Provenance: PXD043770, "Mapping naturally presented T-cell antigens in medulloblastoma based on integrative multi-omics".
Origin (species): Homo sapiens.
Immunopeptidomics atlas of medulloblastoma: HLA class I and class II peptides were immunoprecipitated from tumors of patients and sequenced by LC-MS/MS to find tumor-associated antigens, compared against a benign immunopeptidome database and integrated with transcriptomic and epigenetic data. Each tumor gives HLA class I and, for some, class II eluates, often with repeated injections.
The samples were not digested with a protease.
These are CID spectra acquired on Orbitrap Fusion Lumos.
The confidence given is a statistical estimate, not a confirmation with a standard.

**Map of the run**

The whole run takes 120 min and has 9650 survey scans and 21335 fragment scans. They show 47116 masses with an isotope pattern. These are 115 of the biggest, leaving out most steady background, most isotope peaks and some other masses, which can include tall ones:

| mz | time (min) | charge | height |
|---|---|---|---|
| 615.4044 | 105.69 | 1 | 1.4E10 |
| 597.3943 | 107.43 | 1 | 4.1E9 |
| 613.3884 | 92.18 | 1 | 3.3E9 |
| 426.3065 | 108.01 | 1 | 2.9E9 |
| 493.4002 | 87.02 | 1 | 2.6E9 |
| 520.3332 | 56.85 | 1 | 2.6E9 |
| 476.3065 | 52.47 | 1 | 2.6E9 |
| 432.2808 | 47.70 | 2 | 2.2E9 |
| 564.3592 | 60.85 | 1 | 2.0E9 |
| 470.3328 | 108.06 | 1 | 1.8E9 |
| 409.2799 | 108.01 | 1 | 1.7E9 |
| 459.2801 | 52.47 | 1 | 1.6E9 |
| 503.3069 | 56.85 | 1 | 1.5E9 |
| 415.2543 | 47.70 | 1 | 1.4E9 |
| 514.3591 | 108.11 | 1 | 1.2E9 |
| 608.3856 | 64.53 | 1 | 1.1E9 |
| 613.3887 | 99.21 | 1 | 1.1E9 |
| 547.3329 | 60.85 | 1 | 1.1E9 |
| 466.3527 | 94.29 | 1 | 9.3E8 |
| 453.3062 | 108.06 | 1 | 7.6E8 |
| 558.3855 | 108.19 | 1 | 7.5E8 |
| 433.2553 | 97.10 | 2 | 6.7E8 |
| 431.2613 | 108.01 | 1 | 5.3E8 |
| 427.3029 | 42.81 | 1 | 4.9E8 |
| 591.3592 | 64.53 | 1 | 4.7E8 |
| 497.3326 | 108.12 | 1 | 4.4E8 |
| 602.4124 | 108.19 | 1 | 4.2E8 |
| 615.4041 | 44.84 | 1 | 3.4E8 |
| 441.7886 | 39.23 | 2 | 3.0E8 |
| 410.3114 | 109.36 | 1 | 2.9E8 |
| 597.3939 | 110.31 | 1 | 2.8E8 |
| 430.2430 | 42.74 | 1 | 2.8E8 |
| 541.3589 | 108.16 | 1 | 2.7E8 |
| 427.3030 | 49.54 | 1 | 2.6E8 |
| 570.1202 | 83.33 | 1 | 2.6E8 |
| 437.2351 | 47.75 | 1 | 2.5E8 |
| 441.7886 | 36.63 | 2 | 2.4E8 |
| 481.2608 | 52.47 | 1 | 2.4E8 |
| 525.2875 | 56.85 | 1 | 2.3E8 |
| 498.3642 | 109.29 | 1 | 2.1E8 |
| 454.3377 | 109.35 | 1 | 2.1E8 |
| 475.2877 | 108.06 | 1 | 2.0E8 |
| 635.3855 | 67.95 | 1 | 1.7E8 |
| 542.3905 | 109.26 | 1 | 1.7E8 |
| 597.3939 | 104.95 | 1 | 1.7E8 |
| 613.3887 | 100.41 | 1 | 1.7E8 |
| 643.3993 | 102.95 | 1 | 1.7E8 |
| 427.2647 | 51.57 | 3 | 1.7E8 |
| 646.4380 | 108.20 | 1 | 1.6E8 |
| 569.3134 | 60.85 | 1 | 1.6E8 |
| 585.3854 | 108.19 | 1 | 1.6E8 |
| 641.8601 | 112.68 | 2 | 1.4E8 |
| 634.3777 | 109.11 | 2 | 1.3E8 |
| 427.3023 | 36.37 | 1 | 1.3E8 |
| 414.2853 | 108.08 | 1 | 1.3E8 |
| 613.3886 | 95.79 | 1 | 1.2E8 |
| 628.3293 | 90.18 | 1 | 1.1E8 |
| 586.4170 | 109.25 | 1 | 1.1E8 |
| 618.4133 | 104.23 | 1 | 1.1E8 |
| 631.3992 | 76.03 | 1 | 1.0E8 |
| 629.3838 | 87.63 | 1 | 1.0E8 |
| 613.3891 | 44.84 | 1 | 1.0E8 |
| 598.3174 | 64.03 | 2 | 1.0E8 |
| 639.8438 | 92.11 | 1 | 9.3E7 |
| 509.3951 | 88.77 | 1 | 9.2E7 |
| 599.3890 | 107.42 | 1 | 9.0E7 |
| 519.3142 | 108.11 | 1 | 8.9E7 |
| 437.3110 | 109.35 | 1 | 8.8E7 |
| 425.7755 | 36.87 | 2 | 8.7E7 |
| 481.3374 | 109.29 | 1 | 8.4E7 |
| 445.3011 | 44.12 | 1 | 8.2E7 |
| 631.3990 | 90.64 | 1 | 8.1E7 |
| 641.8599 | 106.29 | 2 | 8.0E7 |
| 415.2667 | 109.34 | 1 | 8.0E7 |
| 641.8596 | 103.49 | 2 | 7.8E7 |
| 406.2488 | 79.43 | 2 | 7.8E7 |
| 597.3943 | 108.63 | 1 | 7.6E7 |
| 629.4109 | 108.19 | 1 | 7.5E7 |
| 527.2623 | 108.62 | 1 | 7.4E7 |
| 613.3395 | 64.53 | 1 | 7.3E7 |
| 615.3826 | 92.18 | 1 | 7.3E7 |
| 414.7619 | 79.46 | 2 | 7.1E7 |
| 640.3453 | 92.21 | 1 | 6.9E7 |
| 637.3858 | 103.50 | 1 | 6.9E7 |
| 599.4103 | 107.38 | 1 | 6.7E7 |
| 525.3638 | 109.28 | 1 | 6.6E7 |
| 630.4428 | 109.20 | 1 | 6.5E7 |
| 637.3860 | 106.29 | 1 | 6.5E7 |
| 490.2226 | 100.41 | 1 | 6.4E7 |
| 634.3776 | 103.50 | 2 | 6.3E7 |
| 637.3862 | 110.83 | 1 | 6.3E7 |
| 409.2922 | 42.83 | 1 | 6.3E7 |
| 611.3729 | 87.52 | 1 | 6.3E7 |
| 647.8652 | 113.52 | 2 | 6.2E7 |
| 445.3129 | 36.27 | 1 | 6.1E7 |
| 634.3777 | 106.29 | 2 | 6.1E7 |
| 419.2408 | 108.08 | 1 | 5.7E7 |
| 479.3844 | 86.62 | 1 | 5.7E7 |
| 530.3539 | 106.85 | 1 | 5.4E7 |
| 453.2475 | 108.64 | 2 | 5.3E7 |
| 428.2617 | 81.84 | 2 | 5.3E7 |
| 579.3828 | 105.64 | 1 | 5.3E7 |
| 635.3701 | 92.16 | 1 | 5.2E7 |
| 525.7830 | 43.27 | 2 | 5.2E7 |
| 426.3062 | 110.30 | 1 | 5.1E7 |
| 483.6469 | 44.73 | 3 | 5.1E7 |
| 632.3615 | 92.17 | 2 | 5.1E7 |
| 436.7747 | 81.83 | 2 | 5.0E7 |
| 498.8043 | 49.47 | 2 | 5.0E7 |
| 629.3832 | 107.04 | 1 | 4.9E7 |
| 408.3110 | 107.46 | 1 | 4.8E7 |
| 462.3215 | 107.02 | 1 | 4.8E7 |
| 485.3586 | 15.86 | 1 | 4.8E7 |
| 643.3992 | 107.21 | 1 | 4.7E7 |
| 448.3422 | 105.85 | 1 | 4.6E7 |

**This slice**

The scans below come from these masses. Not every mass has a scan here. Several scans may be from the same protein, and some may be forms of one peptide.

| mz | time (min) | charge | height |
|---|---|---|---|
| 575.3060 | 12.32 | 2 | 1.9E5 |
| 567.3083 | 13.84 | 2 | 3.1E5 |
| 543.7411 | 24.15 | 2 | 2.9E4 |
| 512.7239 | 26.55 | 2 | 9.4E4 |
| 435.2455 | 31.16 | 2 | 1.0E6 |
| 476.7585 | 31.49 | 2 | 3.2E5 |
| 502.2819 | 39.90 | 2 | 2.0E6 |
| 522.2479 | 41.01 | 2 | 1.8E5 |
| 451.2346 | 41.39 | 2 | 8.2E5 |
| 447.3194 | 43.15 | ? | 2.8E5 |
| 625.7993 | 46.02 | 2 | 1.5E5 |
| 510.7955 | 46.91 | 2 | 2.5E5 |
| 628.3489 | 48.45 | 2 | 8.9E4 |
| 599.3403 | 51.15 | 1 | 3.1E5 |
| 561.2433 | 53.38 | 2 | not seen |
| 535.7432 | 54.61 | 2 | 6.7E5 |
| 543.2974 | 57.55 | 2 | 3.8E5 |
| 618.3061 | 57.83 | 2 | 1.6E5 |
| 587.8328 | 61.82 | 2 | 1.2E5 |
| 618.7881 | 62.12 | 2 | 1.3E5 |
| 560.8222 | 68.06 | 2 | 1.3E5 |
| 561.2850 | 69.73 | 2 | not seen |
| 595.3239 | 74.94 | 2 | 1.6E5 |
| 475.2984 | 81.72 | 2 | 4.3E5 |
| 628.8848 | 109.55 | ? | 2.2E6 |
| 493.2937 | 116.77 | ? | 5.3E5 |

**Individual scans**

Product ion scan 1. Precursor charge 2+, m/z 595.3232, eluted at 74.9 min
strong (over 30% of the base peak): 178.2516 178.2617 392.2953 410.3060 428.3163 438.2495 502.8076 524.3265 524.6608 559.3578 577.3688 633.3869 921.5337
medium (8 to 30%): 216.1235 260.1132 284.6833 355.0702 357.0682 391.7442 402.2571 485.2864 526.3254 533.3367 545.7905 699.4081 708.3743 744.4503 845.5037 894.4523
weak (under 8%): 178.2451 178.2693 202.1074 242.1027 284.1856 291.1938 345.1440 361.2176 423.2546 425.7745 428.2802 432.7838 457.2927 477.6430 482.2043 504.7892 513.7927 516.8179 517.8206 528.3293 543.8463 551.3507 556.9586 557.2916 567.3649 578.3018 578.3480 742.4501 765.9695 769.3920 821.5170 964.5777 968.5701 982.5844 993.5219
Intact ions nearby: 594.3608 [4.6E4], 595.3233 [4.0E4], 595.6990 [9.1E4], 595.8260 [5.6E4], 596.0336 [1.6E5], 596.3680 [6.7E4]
Best hit: VPVWIIHYY
Probability correct: 90%
Protein: NADH dehydrogenase [ubiquinone] 1 beta subcomplex subunit 6 (NDUFB6, O95139)
Ions assigned: 345.1440 y2+; 482.2043 y3+; 708.3743 y5+; 894.4523 y6+; 993.5219 y7+; 545.7905 y8++; 845.5037 b7+; 423.2546 b7++; 504.7892 b8++

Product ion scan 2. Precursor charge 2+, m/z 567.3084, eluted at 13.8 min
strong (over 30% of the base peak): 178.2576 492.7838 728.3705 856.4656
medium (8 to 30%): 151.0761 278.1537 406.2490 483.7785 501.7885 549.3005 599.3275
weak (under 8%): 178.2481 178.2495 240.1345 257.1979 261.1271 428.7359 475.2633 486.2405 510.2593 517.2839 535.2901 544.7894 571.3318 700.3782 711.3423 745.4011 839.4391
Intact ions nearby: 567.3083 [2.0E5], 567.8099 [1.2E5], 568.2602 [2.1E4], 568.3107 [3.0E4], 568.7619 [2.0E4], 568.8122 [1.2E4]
Best hit: SRQNIEKKM
Probability correct: 99%
Protein: Caveolae-associated protein 2 (CAVIN2, O95810)
Ions assigned: 278.1537 y2+; 406.2490 y3+; 535.2901 y4+; 486.2405 b4+; 599.3275 b5+; 728.3705 b6+; 856.4656 b7+; 428.7359 b7++; 492.7838 b8++; 261.1271 y2-NH3+; 517.2839 y4-H2O+; 711.3423 b6-NH3+; 839.4391 b7-NH3+; 483.7785 b8-H2O++; 571.3318 a5+; 700.3782 a6+; 257.1979 int. KK

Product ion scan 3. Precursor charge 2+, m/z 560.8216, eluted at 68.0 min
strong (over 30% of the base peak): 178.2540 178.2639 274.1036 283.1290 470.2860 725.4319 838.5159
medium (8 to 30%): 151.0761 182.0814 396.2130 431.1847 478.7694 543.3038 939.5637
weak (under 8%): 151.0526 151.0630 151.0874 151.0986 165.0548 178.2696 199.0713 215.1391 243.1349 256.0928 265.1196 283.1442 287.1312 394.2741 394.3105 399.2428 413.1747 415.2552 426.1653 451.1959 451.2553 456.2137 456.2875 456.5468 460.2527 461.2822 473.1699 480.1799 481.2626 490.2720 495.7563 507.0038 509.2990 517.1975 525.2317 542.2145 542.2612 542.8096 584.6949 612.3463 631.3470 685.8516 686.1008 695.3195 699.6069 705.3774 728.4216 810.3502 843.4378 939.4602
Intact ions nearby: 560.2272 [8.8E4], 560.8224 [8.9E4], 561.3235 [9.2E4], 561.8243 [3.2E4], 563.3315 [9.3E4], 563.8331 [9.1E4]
Best hit: NRLDLLITY
Probability correct: 99%
Protein: Caspase-8 (CASP8, Q14790)
Ions assigned: 182.0814 y1+; 283.1290 y2+; 396.2130 y3+; 509.2990 y4+; 612.3463 b5+; 725.4319 b6+; 838.5159 b7+; 939.5637 b8+; 470.2860 b8++; 265.1196 y2-H2O+; 461.2822 b8-H2O++; 215.1391 int. IT

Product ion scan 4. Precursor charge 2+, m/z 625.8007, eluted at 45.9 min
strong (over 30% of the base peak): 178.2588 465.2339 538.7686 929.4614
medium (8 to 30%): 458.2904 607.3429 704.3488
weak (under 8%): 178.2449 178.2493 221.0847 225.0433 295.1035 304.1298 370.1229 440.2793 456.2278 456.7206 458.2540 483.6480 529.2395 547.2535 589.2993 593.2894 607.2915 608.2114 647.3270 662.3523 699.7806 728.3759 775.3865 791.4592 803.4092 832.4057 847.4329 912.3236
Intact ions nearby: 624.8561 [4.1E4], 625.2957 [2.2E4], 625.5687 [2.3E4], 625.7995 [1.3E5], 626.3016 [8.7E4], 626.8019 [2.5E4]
Best hit: SSFPGAGNTWAR
Probability correct: 99%
Protein: Sialate:O-sulfotransferase 1 (WSCD1, Q658N2)
Ions assigned: 647.3270 y5+; 704.3488 y6+; 775.3865 y7+; 832.4057 y8+; 929.4614 y9+; 465.2339 y9++; 538.7686 y10++; 547.2535 b6+; 456.2278 y9-H2O++; 456.7206 y9-NH3++; 304.1298 b3-H2O+; 529.2395 b6-H2O+

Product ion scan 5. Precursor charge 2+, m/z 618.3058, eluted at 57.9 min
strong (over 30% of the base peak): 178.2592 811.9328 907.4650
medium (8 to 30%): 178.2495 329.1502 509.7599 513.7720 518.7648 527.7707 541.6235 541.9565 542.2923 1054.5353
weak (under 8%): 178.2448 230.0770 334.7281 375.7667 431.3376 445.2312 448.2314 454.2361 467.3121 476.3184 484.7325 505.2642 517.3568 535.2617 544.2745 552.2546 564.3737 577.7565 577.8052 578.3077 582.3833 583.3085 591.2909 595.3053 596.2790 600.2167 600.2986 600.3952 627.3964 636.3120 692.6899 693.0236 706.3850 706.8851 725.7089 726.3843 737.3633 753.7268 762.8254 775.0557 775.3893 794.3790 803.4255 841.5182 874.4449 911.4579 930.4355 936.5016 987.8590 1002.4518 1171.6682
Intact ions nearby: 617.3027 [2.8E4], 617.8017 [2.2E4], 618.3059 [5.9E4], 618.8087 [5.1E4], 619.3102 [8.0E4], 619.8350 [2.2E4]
Best hit: GRFSSTTGLFY
Probability correct: 99%
Protein: cAMP-dependent protein kinase catalytic subunit PRKX (PRKX, P51817)
Ions assigned: 329.1502 y2+; 600.2986 y5+; 448.2314 b4+; 535.2617 b5+; 636.3120 b6+; 737.3633 b7+; 794.3790 b8+; 907.4650 b9+; 454.2361 b9++; 1054.5353 b10+; 527.7707 b10++; 445.2312 b9-H2O++; 518.7648 b10-H2O++

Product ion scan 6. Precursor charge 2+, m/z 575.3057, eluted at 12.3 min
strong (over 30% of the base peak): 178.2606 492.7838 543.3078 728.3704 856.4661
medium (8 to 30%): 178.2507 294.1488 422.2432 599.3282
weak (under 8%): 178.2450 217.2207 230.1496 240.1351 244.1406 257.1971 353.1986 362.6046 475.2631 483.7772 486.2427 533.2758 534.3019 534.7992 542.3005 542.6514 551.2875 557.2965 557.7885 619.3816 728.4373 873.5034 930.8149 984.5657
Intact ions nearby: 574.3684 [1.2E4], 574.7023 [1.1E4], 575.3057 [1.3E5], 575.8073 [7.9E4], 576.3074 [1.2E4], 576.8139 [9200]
Relative to scan 2, the neutral mass is about 15.99 Da heavier. Shared peaks include that scan's b4+, b5+, b6+, b7+ and b8++. Shifted by that mass: that scan's y2+ to 294.1488, y3+ to 422.2432, y4+ to 551.2875.
Best hit: SRQNIEKKM[Oxidation]
Probability correct: 99%
Protein: Caveolae-associated protein 2 (CAVIN2, O95810)
Ions assigned: 294.1488 y2+; 422.2432 y3+; 551.2875 y4+; 244.1406 b2+; 486.2427 b4+; 599.3282 b5+; 728.3704 b6+; 856.4661 b7+; 984.5657 b8+; 492.7838 b8++; 230.1496 y2-CH4SO+; 533.2758 y4-H2O+; 483.7772 b8-H2O++; 543.3078 parent-CH4SO++; 257.1971 int. KK

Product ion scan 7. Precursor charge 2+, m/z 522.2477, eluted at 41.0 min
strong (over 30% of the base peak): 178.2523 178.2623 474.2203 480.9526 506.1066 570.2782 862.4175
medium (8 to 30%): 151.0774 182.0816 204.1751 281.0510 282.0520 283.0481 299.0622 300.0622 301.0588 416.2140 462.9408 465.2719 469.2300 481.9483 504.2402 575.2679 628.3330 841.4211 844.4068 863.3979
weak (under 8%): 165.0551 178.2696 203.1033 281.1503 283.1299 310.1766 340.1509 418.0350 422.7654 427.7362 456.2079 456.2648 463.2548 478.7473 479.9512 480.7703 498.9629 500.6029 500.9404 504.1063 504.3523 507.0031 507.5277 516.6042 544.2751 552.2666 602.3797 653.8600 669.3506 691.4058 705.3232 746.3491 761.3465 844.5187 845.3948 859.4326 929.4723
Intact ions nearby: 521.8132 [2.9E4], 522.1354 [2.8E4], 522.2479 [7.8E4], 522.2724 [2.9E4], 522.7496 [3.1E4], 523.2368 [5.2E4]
Best hit: SASEVTSTVY
Probability correct: 99%
Protein: Zinc transporter ZIP6 (SLC39A6, Q13433)
Ions assigned: 182.0816 y1+; 281.1503 y2+; 469.2300 y4+; 570.2782 y5+; 669.3506 y6+; 474.2203 b5+; 575.2679 b6+; 862.4175 b9+; 552.2666 y5-H2O+; 456.2079 b5-H2O+; 844.4068 b9-H2O+

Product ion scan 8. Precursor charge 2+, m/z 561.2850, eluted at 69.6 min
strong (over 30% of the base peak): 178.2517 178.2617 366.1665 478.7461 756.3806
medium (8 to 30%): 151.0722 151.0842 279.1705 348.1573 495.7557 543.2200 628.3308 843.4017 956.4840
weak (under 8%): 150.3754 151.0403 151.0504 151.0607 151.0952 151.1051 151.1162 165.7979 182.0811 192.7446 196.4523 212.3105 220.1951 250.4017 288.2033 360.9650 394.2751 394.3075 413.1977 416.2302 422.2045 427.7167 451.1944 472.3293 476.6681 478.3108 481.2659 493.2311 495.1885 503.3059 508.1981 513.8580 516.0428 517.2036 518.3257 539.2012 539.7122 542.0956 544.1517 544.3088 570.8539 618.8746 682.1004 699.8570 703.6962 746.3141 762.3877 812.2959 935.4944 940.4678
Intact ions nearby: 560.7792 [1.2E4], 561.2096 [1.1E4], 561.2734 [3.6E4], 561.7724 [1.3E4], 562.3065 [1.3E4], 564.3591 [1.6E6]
Best hit: VHEYLNSLF
Probability correct: 50%
Protein: SANT and BTB domain regulator of class switch recombination (SANBR, Q6NSI8), if the peptide is right
Ions assigned: 279.1705 y2+; 843.4017 b7+; 422.2045 b7++; 956.4840 b8+; 478.7461 b8++; 413.1977 b7-H2O++

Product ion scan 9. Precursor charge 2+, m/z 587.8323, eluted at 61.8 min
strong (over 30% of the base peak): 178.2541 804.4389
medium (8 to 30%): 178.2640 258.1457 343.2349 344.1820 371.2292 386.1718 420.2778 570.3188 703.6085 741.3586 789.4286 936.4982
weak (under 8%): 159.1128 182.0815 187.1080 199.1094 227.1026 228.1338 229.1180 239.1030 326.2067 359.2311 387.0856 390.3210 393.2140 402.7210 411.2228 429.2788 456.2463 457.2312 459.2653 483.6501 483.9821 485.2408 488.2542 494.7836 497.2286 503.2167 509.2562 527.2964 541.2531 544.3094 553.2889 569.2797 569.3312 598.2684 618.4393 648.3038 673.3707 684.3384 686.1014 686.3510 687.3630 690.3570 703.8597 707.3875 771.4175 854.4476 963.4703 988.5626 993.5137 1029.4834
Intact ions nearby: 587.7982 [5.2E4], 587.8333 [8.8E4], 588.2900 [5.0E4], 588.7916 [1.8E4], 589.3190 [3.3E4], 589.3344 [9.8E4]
Best hit: SVAIPGFTINR
Probability correct: 99%
Protein: Mitochondrial fission process protein 1 (MTFP1, Q9UDX5)
Ions assigned: 707.3875 y6+; 804.4389 y7+; 402.7210 y7++; 459.2653 y8++; 988.5626 y9+; 494.7836 y9++; 187.1080 b2+; 258.1457 b3+; 371.2292 b4+; 690.3570 y6-NH3+; 159.1128 a2+; 343.2349 a4+
Looks chimeric with: ERLQYVFGY (2+), giving 182.0815 y1+; 239.1030 y2+; 386.1718 y3+; 485.2408 y4+; 527.2964 b4+; 648.3038 y5+; 789.4286 b6+; 936.4982 b7+; 993.5137 b8+

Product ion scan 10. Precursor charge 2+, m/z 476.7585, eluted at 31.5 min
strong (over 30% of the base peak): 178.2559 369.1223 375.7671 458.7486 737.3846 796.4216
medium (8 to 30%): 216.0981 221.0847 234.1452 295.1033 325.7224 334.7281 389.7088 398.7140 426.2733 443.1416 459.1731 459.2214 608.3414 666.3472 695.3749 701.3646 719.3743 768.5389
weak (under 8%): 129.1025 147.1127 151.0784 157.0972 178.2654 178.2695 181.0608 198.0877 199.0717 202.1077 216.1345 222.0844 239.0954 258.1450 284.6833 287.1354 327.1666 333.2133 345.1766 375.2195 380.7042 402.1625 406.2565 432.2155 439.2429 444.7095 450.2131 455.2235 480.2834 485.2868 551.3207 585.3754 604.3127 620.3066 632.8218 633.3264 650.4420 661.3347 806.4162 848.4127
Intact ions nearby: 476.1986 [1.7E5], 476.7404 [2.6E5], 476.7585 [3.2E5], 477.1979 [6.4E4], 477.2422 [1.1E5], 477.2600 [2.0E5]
Best hit: GVTSQFVSK
Probability correct: 99%
Protein: Phosphatidylinositol 3,4,5-trisphosphate 5-phosphatase 1 (INPP5D, Q92835)
Ions assigned: 147.1127 y1+; 234.1452 y2+; 333.2133 y3+; 480.2834 y4+; 608.3414 y5+; 695.3749 y6+; 796.4216 y7+; 398.7140 y7++; 157.0972 b2+; 258.1450 b3+; 345.1766 b4+; 620.3066 b6+; 719.3743 b7+; 216.1345 y2-H2O+; 389.7088 y7-H2O++; 439.2429 y8-H2O++; 327.1666 b4-H2O+; 455.2235 b5-H2O+; 701.3646 b7-H2O+; 129.1025 a2+

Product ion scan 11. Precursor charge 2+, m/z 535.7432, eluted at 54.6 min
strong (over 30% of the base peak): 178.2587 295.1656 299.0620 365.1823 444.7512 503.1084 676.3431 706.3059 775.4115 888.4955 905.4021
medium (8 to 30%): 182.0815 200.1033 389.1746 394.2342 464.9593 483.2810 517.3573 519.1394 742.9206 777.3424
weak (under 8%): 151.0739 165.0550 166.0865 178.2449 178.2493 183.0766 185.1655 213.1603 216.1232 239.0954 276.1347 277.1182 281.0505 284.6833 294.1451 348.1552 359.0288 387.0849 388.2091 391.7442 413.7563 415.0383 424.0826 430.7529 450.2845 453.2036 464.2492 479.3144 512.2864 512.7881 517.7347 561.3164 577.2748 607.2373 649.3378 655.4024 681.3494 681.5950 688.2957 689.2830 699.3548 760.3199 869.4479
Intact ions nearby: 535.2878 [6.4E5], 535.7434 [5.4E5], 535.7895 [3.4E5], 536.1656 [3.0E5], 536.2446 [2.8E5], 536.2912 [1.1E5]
Best hit: QYDEAVAQF
Probability correct: 99%
Protein: Nuclear autoantigenic sperm protein (NASP, P49321)
Ions assigned: 166.0865 y1+; 294.1451 y2+; 365.1823 y3+; 464.2492 y4+; 607.2373 b5+; 706.3059 b6+; 777.3424 b7+; 905.4021 b8+; 276.1347 y2-H2O+; 277.1182 y2-NH3+; 348.1552 y3-NH3+; 688.2957 b6-H2O+; 689.2830 b6-NH3+; 760.3199 b7-NH3+

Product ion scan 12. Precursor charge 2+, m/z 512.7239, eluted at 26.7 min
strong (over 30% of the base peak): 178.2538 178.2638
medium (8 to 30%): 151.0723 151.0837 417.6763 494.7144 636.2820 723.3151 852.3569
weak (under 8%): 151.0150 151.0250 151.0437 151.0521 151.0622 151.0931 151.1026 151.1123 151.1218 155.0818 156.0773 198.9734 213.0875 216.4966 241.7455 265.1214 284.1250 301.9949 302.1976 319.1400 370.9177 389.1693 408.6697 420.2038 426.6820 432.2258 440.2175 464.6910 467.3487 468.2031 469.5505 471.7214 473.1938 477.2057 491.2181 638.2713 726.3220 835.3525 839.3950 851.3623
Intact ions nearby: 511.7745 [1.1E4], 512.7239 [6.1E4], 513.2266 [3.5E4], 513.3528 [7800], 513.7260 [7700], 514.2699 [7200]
Best hit: ATESGM[Oxidation]LYH
Probability correct: 99%
Protein: Nuclear pore complex protein Nup88 (NUP88, Q99567)
Ions assigned: 156.0773 y1+; 319.1400 y2+; 432.2258 y3+; 636.2820 y5+; 723.3151 y6+; 852.3569 y7+; 426.6820 y7++; 477.2057 y8++; 389.1693 b4+; 417.6763 y7-H2O++; 468.2031 y8-H2O++; 155.0818 b2-H2O+; 284.1250 b3-H2O+; 851.3623 b8-H2O+

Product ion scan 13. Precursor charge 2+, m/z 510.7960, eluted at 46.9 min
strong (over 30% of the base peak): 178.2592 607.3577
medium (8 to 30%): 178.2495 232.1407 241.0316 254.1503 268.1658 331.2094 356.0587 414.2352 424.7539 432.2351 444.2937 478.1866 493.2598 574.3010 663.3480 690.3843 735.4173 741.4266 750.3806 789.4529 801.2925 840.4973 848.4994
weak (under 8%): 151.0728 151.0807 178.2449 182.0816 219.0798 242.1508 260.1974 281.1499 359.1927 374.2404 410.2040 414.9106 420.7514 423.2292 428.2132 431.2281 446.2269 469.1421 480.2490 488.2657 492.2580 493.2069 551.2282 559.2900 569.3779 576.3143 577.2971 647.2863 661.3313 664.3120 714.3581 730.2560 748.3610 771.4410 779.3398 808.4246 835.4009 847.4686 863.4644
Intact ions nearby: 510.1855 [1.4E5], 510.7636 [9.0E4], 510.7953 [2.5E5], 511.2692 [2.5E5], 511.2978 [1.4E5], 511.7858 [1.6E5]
Best hit: ATLQYIVGR
Probability correct: 99%
Protein: Prolyl endopeptidase (PREP, P48147)
Ions assigned: 232.1407 y2+; 331.2094 y3+; 444.2937 y4+; 607.3577 y5+; 735.4173 y6+; 848.4994 y7+; 424.7539 y7++; 414.2352 b4+; 577.2971 b5+; 690.3843 b6+; 789.4529 b7+; 268.1658 b3-H2O+; 559.2900 b5-H2O+; 771.4410 b7-H2O+

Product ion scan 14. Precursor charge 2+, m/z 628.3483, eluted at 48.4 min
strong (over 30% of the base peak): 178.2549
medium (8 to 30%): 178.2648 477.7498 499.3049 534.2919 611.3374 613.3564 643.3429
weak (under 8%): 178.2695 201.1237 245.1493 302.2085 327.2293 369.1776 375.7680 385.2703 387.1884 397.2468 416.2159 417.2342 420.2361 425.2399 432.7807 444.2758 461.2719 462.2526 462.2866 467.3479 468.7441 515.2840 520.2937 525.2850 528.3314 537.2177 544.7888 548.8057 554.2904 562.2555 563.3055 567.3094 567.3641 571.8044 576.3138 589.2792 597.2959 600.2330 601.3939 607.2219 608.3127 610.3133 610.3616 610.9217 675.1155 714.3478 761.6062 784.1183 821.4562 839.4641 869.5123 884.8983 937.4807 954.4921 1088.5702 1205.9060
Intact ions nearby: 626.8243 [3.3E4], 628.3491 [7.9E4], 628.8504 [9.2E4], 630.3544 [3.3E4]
Best hit: [Acetyl]-SEKKQPVDLGL
Probability correct: 99%
Protein: 26S proteasome complex subunit SEM1 (SEM1, P60896)
Ions assigned: 302.2085 y3+; 417.2342 y4+; 613.3564 y6+; 869.5123 y8+; 499.3049 y9++; 387.1884 b3+; 515.2840 b4+; 643.3429 b5+; 839.4641 b7+; 420.2361 b7++; 954.4921 b8+; 477.7498 b8++; 534.2919 b9++; 369.1776 b3-H2O+; 821.4562 b7-H2O+; 468.7441 b8-H2O++; 525.2850 b9-H2O++; 554.2904 b10-NH3++; 425.2399 int. PVDL

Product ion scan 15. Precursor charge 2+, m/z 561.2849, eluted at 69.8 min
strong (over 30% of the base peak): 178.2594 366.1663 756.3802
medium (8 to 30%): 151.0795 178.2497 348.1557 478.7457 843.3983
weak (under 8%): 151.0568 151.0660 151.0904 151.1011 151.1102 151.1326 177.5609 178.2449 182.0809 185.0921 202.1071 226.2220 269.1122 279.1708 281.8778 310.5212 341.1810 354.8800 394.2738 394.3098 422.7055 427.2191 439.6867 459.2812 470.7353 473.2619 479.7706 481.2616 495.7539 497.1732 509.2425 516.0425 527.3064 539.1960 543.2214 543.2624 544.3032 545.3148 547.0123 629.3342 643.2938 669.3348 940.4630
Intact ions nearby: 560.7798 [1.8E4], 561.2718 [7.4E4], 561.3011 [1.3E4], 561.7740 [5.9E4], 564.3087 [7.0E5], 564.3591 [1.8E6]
Best hit: no reliable match

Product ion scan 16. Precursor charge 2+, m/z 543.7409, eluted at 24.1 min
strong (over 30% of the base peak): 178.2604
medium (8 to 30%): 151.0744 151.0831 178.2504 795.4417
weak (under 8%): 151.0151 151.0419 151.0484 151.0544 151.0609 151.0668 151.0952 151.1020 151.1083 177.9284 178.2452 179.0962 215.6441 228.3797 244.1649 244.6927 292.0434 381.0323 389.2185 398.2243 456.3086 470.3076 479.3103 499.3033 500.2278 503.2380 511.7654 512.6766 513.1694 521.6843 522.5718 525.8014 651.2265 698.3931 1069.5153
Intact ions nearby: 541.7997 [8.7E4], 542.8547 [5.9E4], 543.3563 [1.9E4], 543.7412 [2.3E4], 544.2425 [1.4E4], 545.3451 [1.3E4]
Best hit: none found

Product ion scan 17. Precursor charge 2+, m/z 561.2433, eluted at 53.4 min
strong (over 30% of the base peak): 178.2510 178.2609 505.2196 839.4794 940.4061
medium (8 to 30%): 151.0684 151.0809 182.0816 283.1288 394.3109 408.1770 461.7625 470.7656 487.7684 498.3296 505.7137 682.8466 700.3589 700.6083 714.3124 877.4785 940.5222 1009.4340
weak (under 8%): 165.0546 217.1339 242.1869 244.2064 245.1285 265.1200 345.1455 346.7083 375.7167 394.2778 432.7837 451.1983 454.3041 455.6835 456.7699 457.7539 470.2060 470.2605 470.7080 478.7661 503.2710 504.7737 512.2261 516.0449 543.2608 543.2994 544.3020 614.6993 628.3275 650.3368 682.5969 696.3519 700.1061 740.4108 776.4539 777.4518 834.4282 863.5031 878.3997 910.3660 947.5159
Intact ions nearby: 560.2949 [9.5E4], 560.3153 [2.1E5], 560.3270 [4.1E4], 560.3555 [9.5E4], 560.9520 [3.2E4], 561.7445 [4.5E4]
Best hit: FPAEGPDPEY
Probability correct: 90%
Protein: Eukaryotic translation initiation factor 2-alpha kinase 1 (EIF2AK1, Q9BQI3)
Ions assigned: 182.0816 y1+; 408.1770 y3+; 245.1285 b2+; 714.3124 b7+; 940.4061 b9+; 217.1339 a2+

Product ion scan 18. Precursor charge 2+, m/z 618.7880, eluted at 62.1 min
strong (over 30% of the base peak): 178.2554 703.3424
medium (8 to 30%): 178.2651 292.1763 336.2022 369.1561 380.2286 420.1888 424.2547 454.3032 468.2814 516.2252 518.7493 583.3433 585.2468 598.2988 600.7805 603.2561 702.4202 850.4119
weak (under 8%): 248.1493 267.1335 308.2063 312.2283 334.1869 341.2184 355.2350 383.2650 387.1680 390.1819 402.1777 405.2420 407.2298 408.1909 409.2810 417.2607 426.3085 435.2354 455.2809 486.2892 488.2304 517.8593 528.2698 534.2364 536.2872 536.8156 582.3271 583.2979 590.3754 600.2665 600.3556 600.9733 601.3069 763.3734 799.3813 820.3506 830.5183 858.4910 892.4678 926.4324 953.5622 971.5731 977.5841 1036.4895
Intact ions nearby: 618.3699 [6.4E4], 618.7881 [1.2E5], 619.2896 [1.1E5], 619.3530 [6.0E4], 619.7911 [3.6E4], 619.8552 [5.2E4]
Best hit: EAWFSPVHTY
Probability correct: 90%
Protein: Beta-1-syntrophin (SNTB1, Q13884)
Ions assigned: 420.1888 y3+; 703.3424 y6+; 850.4119 y7+; 1036.4895 y8+; 518.7493 y8++; 387.1680 b3+; 534.2364 b4+; 402.1777 y3-H2O+; 598.2988 y5-H2O+; 369.1561 b3-H2O+; 516.2252 b4-H2O+; 603.2561 b5-H2O+; 799.3813 b7-H2O+; 334.1869 int. PVH; 435.2354 int. PVHT
Looks chimeric with: YPFKPPKITF (2+), giving 267.1335 y2+; 408.1909 b3+; 536.2872 b4+; 702.4202 y6+; 830.5183 y7+; 858.4910 b7+; 971.5731 b8+; 977.5841 y8+

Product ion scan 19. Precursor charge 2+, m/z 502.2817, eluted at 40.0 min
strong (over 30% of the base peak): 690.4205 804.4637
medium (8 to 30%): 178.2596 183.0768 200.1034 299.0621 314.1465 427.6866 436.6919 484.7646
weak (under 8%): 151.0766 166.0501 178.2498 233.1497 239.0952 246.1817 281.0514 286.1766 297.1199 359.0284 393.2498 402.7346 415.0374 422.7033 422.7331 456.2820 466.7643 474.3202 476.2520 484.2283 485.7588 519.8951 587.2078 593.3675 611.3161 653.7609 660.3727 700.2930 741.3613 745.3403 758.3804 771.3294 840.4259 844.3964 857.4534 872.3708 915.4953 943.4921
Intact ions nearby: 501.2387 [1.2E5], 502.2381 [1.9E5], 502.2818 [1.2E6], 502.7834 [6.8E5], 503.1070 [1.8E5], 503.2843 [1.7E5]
Best hit: AQNPSLFVK
Probability correct: 99%
Protein: V-type proton ATPase 21 kDa proteolipid subunit c'' (ATP6V0B, Q99437)
Ions assigned: 246.1817 y2+; 393.2498 y3+; 593.3675 y5+; 690.4205 y6+; 804.4637 y7+; 402.7346 y7++; 466.7643 y8++; 200.1034 b2+; 314.1465 b3+; 611.3161 b6+; 758.3804 b7+; 857.4534 b8+; 915.4953 y8-NH3+; 183.0768 b2-NH3+; 297.1199 b3-NH3+; 741.3613 b7-NH3+; 840.4259 b8-NH3+

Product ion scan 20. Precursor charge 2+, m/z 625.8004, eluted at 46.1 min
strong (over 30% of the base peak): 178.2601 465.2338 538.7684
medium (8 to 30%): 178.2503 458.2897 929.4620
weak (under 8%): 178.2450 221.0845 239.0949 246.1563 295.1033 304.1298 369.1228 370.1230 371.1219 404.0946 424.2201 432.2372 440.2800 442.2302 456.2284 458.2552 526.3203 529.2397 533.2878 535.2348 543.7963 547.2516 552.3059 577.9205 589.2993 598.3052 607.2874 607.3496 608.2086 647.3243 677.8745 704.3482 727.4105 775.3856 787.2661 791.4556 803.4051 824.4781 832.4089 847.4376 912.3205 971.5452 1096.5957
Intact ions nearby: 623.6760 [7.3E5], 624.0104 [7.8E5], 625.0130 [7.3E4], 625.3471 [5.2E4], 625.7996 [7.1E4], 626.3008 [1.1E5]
Same precursor as scan 4 and at about the same time. Recurring here: that scan's b6+, y5+, y6+, y7+, y8+, y9+, y9++ and y10++.
Best hit: SSFPGAGNTWAR
Probability correct: 99%
Protein: Sialate:O-sulfotransferase 1 (WSCD1, Q658N2)
Ions assigned: 246.1563 y2+; 432.2372 y3+; 533.2878 y4+; 647.3243 y5+; 704.3482 y6+; 775.3856 y7+; 832.4089 y8+; 929.4620 y9+; 465.2338 y9++; 538.7684 y10++; 547.2516 b6+; 456.2284 y9-H2O++; 304.1298 b3-H2O+; 529.2397 b6-H2O+

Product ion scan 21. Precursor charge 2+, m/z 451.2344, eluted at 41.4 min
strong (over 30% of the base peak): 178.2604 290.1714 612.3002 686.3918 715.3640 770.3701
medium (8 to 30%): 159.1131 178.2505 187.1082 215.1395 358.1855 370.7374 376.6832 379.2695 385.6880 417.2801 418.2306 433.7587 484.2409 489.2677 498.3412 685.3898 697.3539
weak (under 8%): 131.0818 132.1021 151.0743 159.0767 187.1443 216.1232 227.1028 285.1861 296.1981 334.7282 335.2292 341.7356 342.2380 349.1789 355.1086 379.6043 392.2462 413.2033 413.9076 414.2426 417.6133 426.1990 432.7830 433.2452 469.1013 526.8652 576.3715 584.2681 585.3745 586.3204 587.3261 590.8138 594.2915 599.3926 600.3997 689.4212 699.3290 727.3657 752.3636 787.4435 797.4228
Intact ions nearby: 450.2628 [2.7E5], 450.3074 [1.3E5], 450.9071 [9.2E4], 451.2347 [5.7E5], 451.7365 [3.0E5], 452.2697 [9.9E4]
Best hit: SVPEAQSAL
Probability correct: 99%
Protein: AN1-type zinc finger protein 6 (ZFAND6, Q6FIF0)
Ions assigned: 132.1021 y1+; 290.1714 y3+; 418.2306 y4+; 489.2677 y5+; 715.3640 y7+; 187.1082 b2+; 413.2033 b4+; 484.2409 b5+; 612.3002 b6+; 699.3290 b7+; 770.3701 b8+; 697.3539 y7-H2O+; 594.2915 b6-H2O+; 752.3636 b8-H2O+; 159.1131 a2+; 131.0818 int. SA-CO; 159.0767 int. SA; 227.1028 int. PE; 426.1990 int. PEAQ; 584.2681 int. PEAQSA

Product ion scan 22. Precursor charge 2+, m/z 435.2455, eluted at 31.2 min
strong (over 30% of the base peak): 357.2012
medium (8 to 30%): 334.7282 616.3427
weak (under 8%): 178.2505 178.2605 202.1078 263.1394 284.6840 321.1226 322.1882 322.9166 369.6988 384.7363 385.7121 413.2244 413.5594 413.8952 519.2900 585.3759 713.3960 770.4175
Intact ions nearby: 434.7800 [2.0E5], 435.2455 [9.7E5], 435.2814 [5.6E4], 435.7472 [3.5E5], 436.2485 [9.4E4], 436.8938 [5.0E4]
Best hit: VGPPGRSSL
Probability correct: 99%
Protein: Nuclear pore complex protein Nup93 (NUP93, Q8N1F7)
Ions assigned: 519.2900 y5+; 616.3427 y6+; 713.3960 y7+; 357.2012 y7++; 770.4175 y8+; 385.7121 y8++; 369.6988 b8++

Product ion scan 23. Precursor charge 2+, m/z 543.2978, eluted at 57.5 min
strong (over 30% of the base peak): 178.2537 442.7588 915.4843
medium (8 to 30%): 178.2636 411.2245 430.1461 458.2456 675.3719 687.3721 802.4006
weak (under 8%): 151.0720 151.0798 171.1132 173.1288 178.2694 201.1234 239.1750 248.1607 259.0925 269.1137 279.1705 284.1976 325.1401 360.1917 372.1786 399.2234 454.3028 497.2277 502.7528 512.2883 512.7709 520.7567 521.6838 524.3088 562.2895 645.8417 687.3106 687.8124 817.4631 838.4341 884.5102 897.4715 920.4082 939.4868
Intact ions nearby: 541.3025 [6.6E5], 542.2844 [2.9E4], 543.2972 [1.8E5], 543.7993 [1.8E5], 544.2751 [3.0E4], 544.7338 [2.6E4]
Best hit: AVLDYLYTK
Probability correct: 99%
Protein: Rho-related BTB domain-containing protein 1 (RHOBTB1, O94844)
Ions assigned: 248.1607 y2+; 411.2245 y3+; 524.3088 y4+; 687.3721 y5+; 802.4006 y6+; 915.4843 y7+; 458.2456 y7++; 171.1132 b2+; 284.1976 b3+; 399.2234 b4+; 562.2895 b5+; 675.3719 b6+; 838.4341 b7+; 939.4868 b8+; 897.4715 y7-H2O+

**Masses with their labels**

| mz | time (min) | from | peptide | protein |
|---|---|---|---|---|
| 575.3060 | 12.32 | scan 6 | SRQNIEKKM[Oxidation] | CAVIN2 |
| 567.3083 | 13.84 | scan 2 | SRQNIEKKM | CAVIN2 |
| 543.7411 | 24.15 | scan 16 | unknown | - |
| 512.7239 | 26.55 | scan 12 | ATESGM[Oxidation]LYH | NUP88 |
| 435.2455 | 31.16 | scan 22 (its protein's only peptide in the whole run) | VGPPGRSSL | NUP93 (rests on one peptide) |
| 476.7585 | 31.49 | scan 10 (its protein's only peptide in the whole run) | GVTSQFVSK | INPP5D (rests on one peptide) |
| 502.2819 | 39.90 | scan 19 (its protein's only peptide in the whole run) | AQNPSLFVK | ATP6V0B (rests on one peptide) |
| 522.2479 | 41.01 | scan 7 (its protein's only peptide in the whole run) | SASEVTSTVY | SLC39A6 (rests on one peptide) |
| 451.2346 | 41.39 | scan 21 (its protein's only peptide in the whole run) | SVPEAQSAL | ZFAND6 (rests on one peptide) |
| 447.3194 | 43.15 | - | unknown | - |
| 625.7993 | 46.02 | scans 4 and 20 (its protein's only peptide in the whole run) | SSFPGAGNTWAR | WSCD1 (rests on one peptide) |
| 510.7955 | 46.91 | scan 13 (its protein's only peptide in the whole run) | ATLQYIVGR | PREP (rests on one peptide) |
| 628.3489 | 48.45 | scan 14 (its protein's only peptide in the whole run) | [Acetyl]-SEKKQPVDLGL | SEM1 (rests on one peptide) |
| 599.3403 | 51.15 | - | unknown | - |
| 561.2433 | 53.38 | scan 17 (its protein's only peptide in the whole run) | FPAEGPDPEY | EIF2AK1 (rests on one peptide) |
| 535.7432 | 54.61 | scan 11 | QYDEAVAQF | NASP |
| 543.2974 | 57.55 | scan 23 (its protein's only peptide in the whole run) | AVLDYLYTK | RHOBTB1 (rests on one peptide) |
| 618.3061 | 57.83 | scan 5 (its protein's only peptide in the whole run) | GRFSSTTGLFY | PRKX (rests on one peptide) |
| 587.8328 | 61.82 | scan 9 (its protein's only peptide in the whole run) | SVAIPGFTINR | MTFP1 (rests on one peptide) |
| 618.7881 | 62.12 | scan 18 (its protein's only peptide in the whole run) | EAWFSPVHTY | SNTB1 (rests on one peptide) |
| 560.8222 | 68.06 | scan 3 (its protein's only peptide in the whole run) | NRLDLLITY | CASP8 (rests on one peptide) |
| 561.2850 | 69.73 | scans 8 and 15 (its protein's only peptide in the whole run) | VHEYLNSLF (uncertain) | SANBR, if the peptide is right (rests on one peptide) |
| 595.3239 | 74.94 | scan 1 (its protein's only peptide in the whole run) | VPVWIIHYY | NDUFB6 (rests on one peptide) |
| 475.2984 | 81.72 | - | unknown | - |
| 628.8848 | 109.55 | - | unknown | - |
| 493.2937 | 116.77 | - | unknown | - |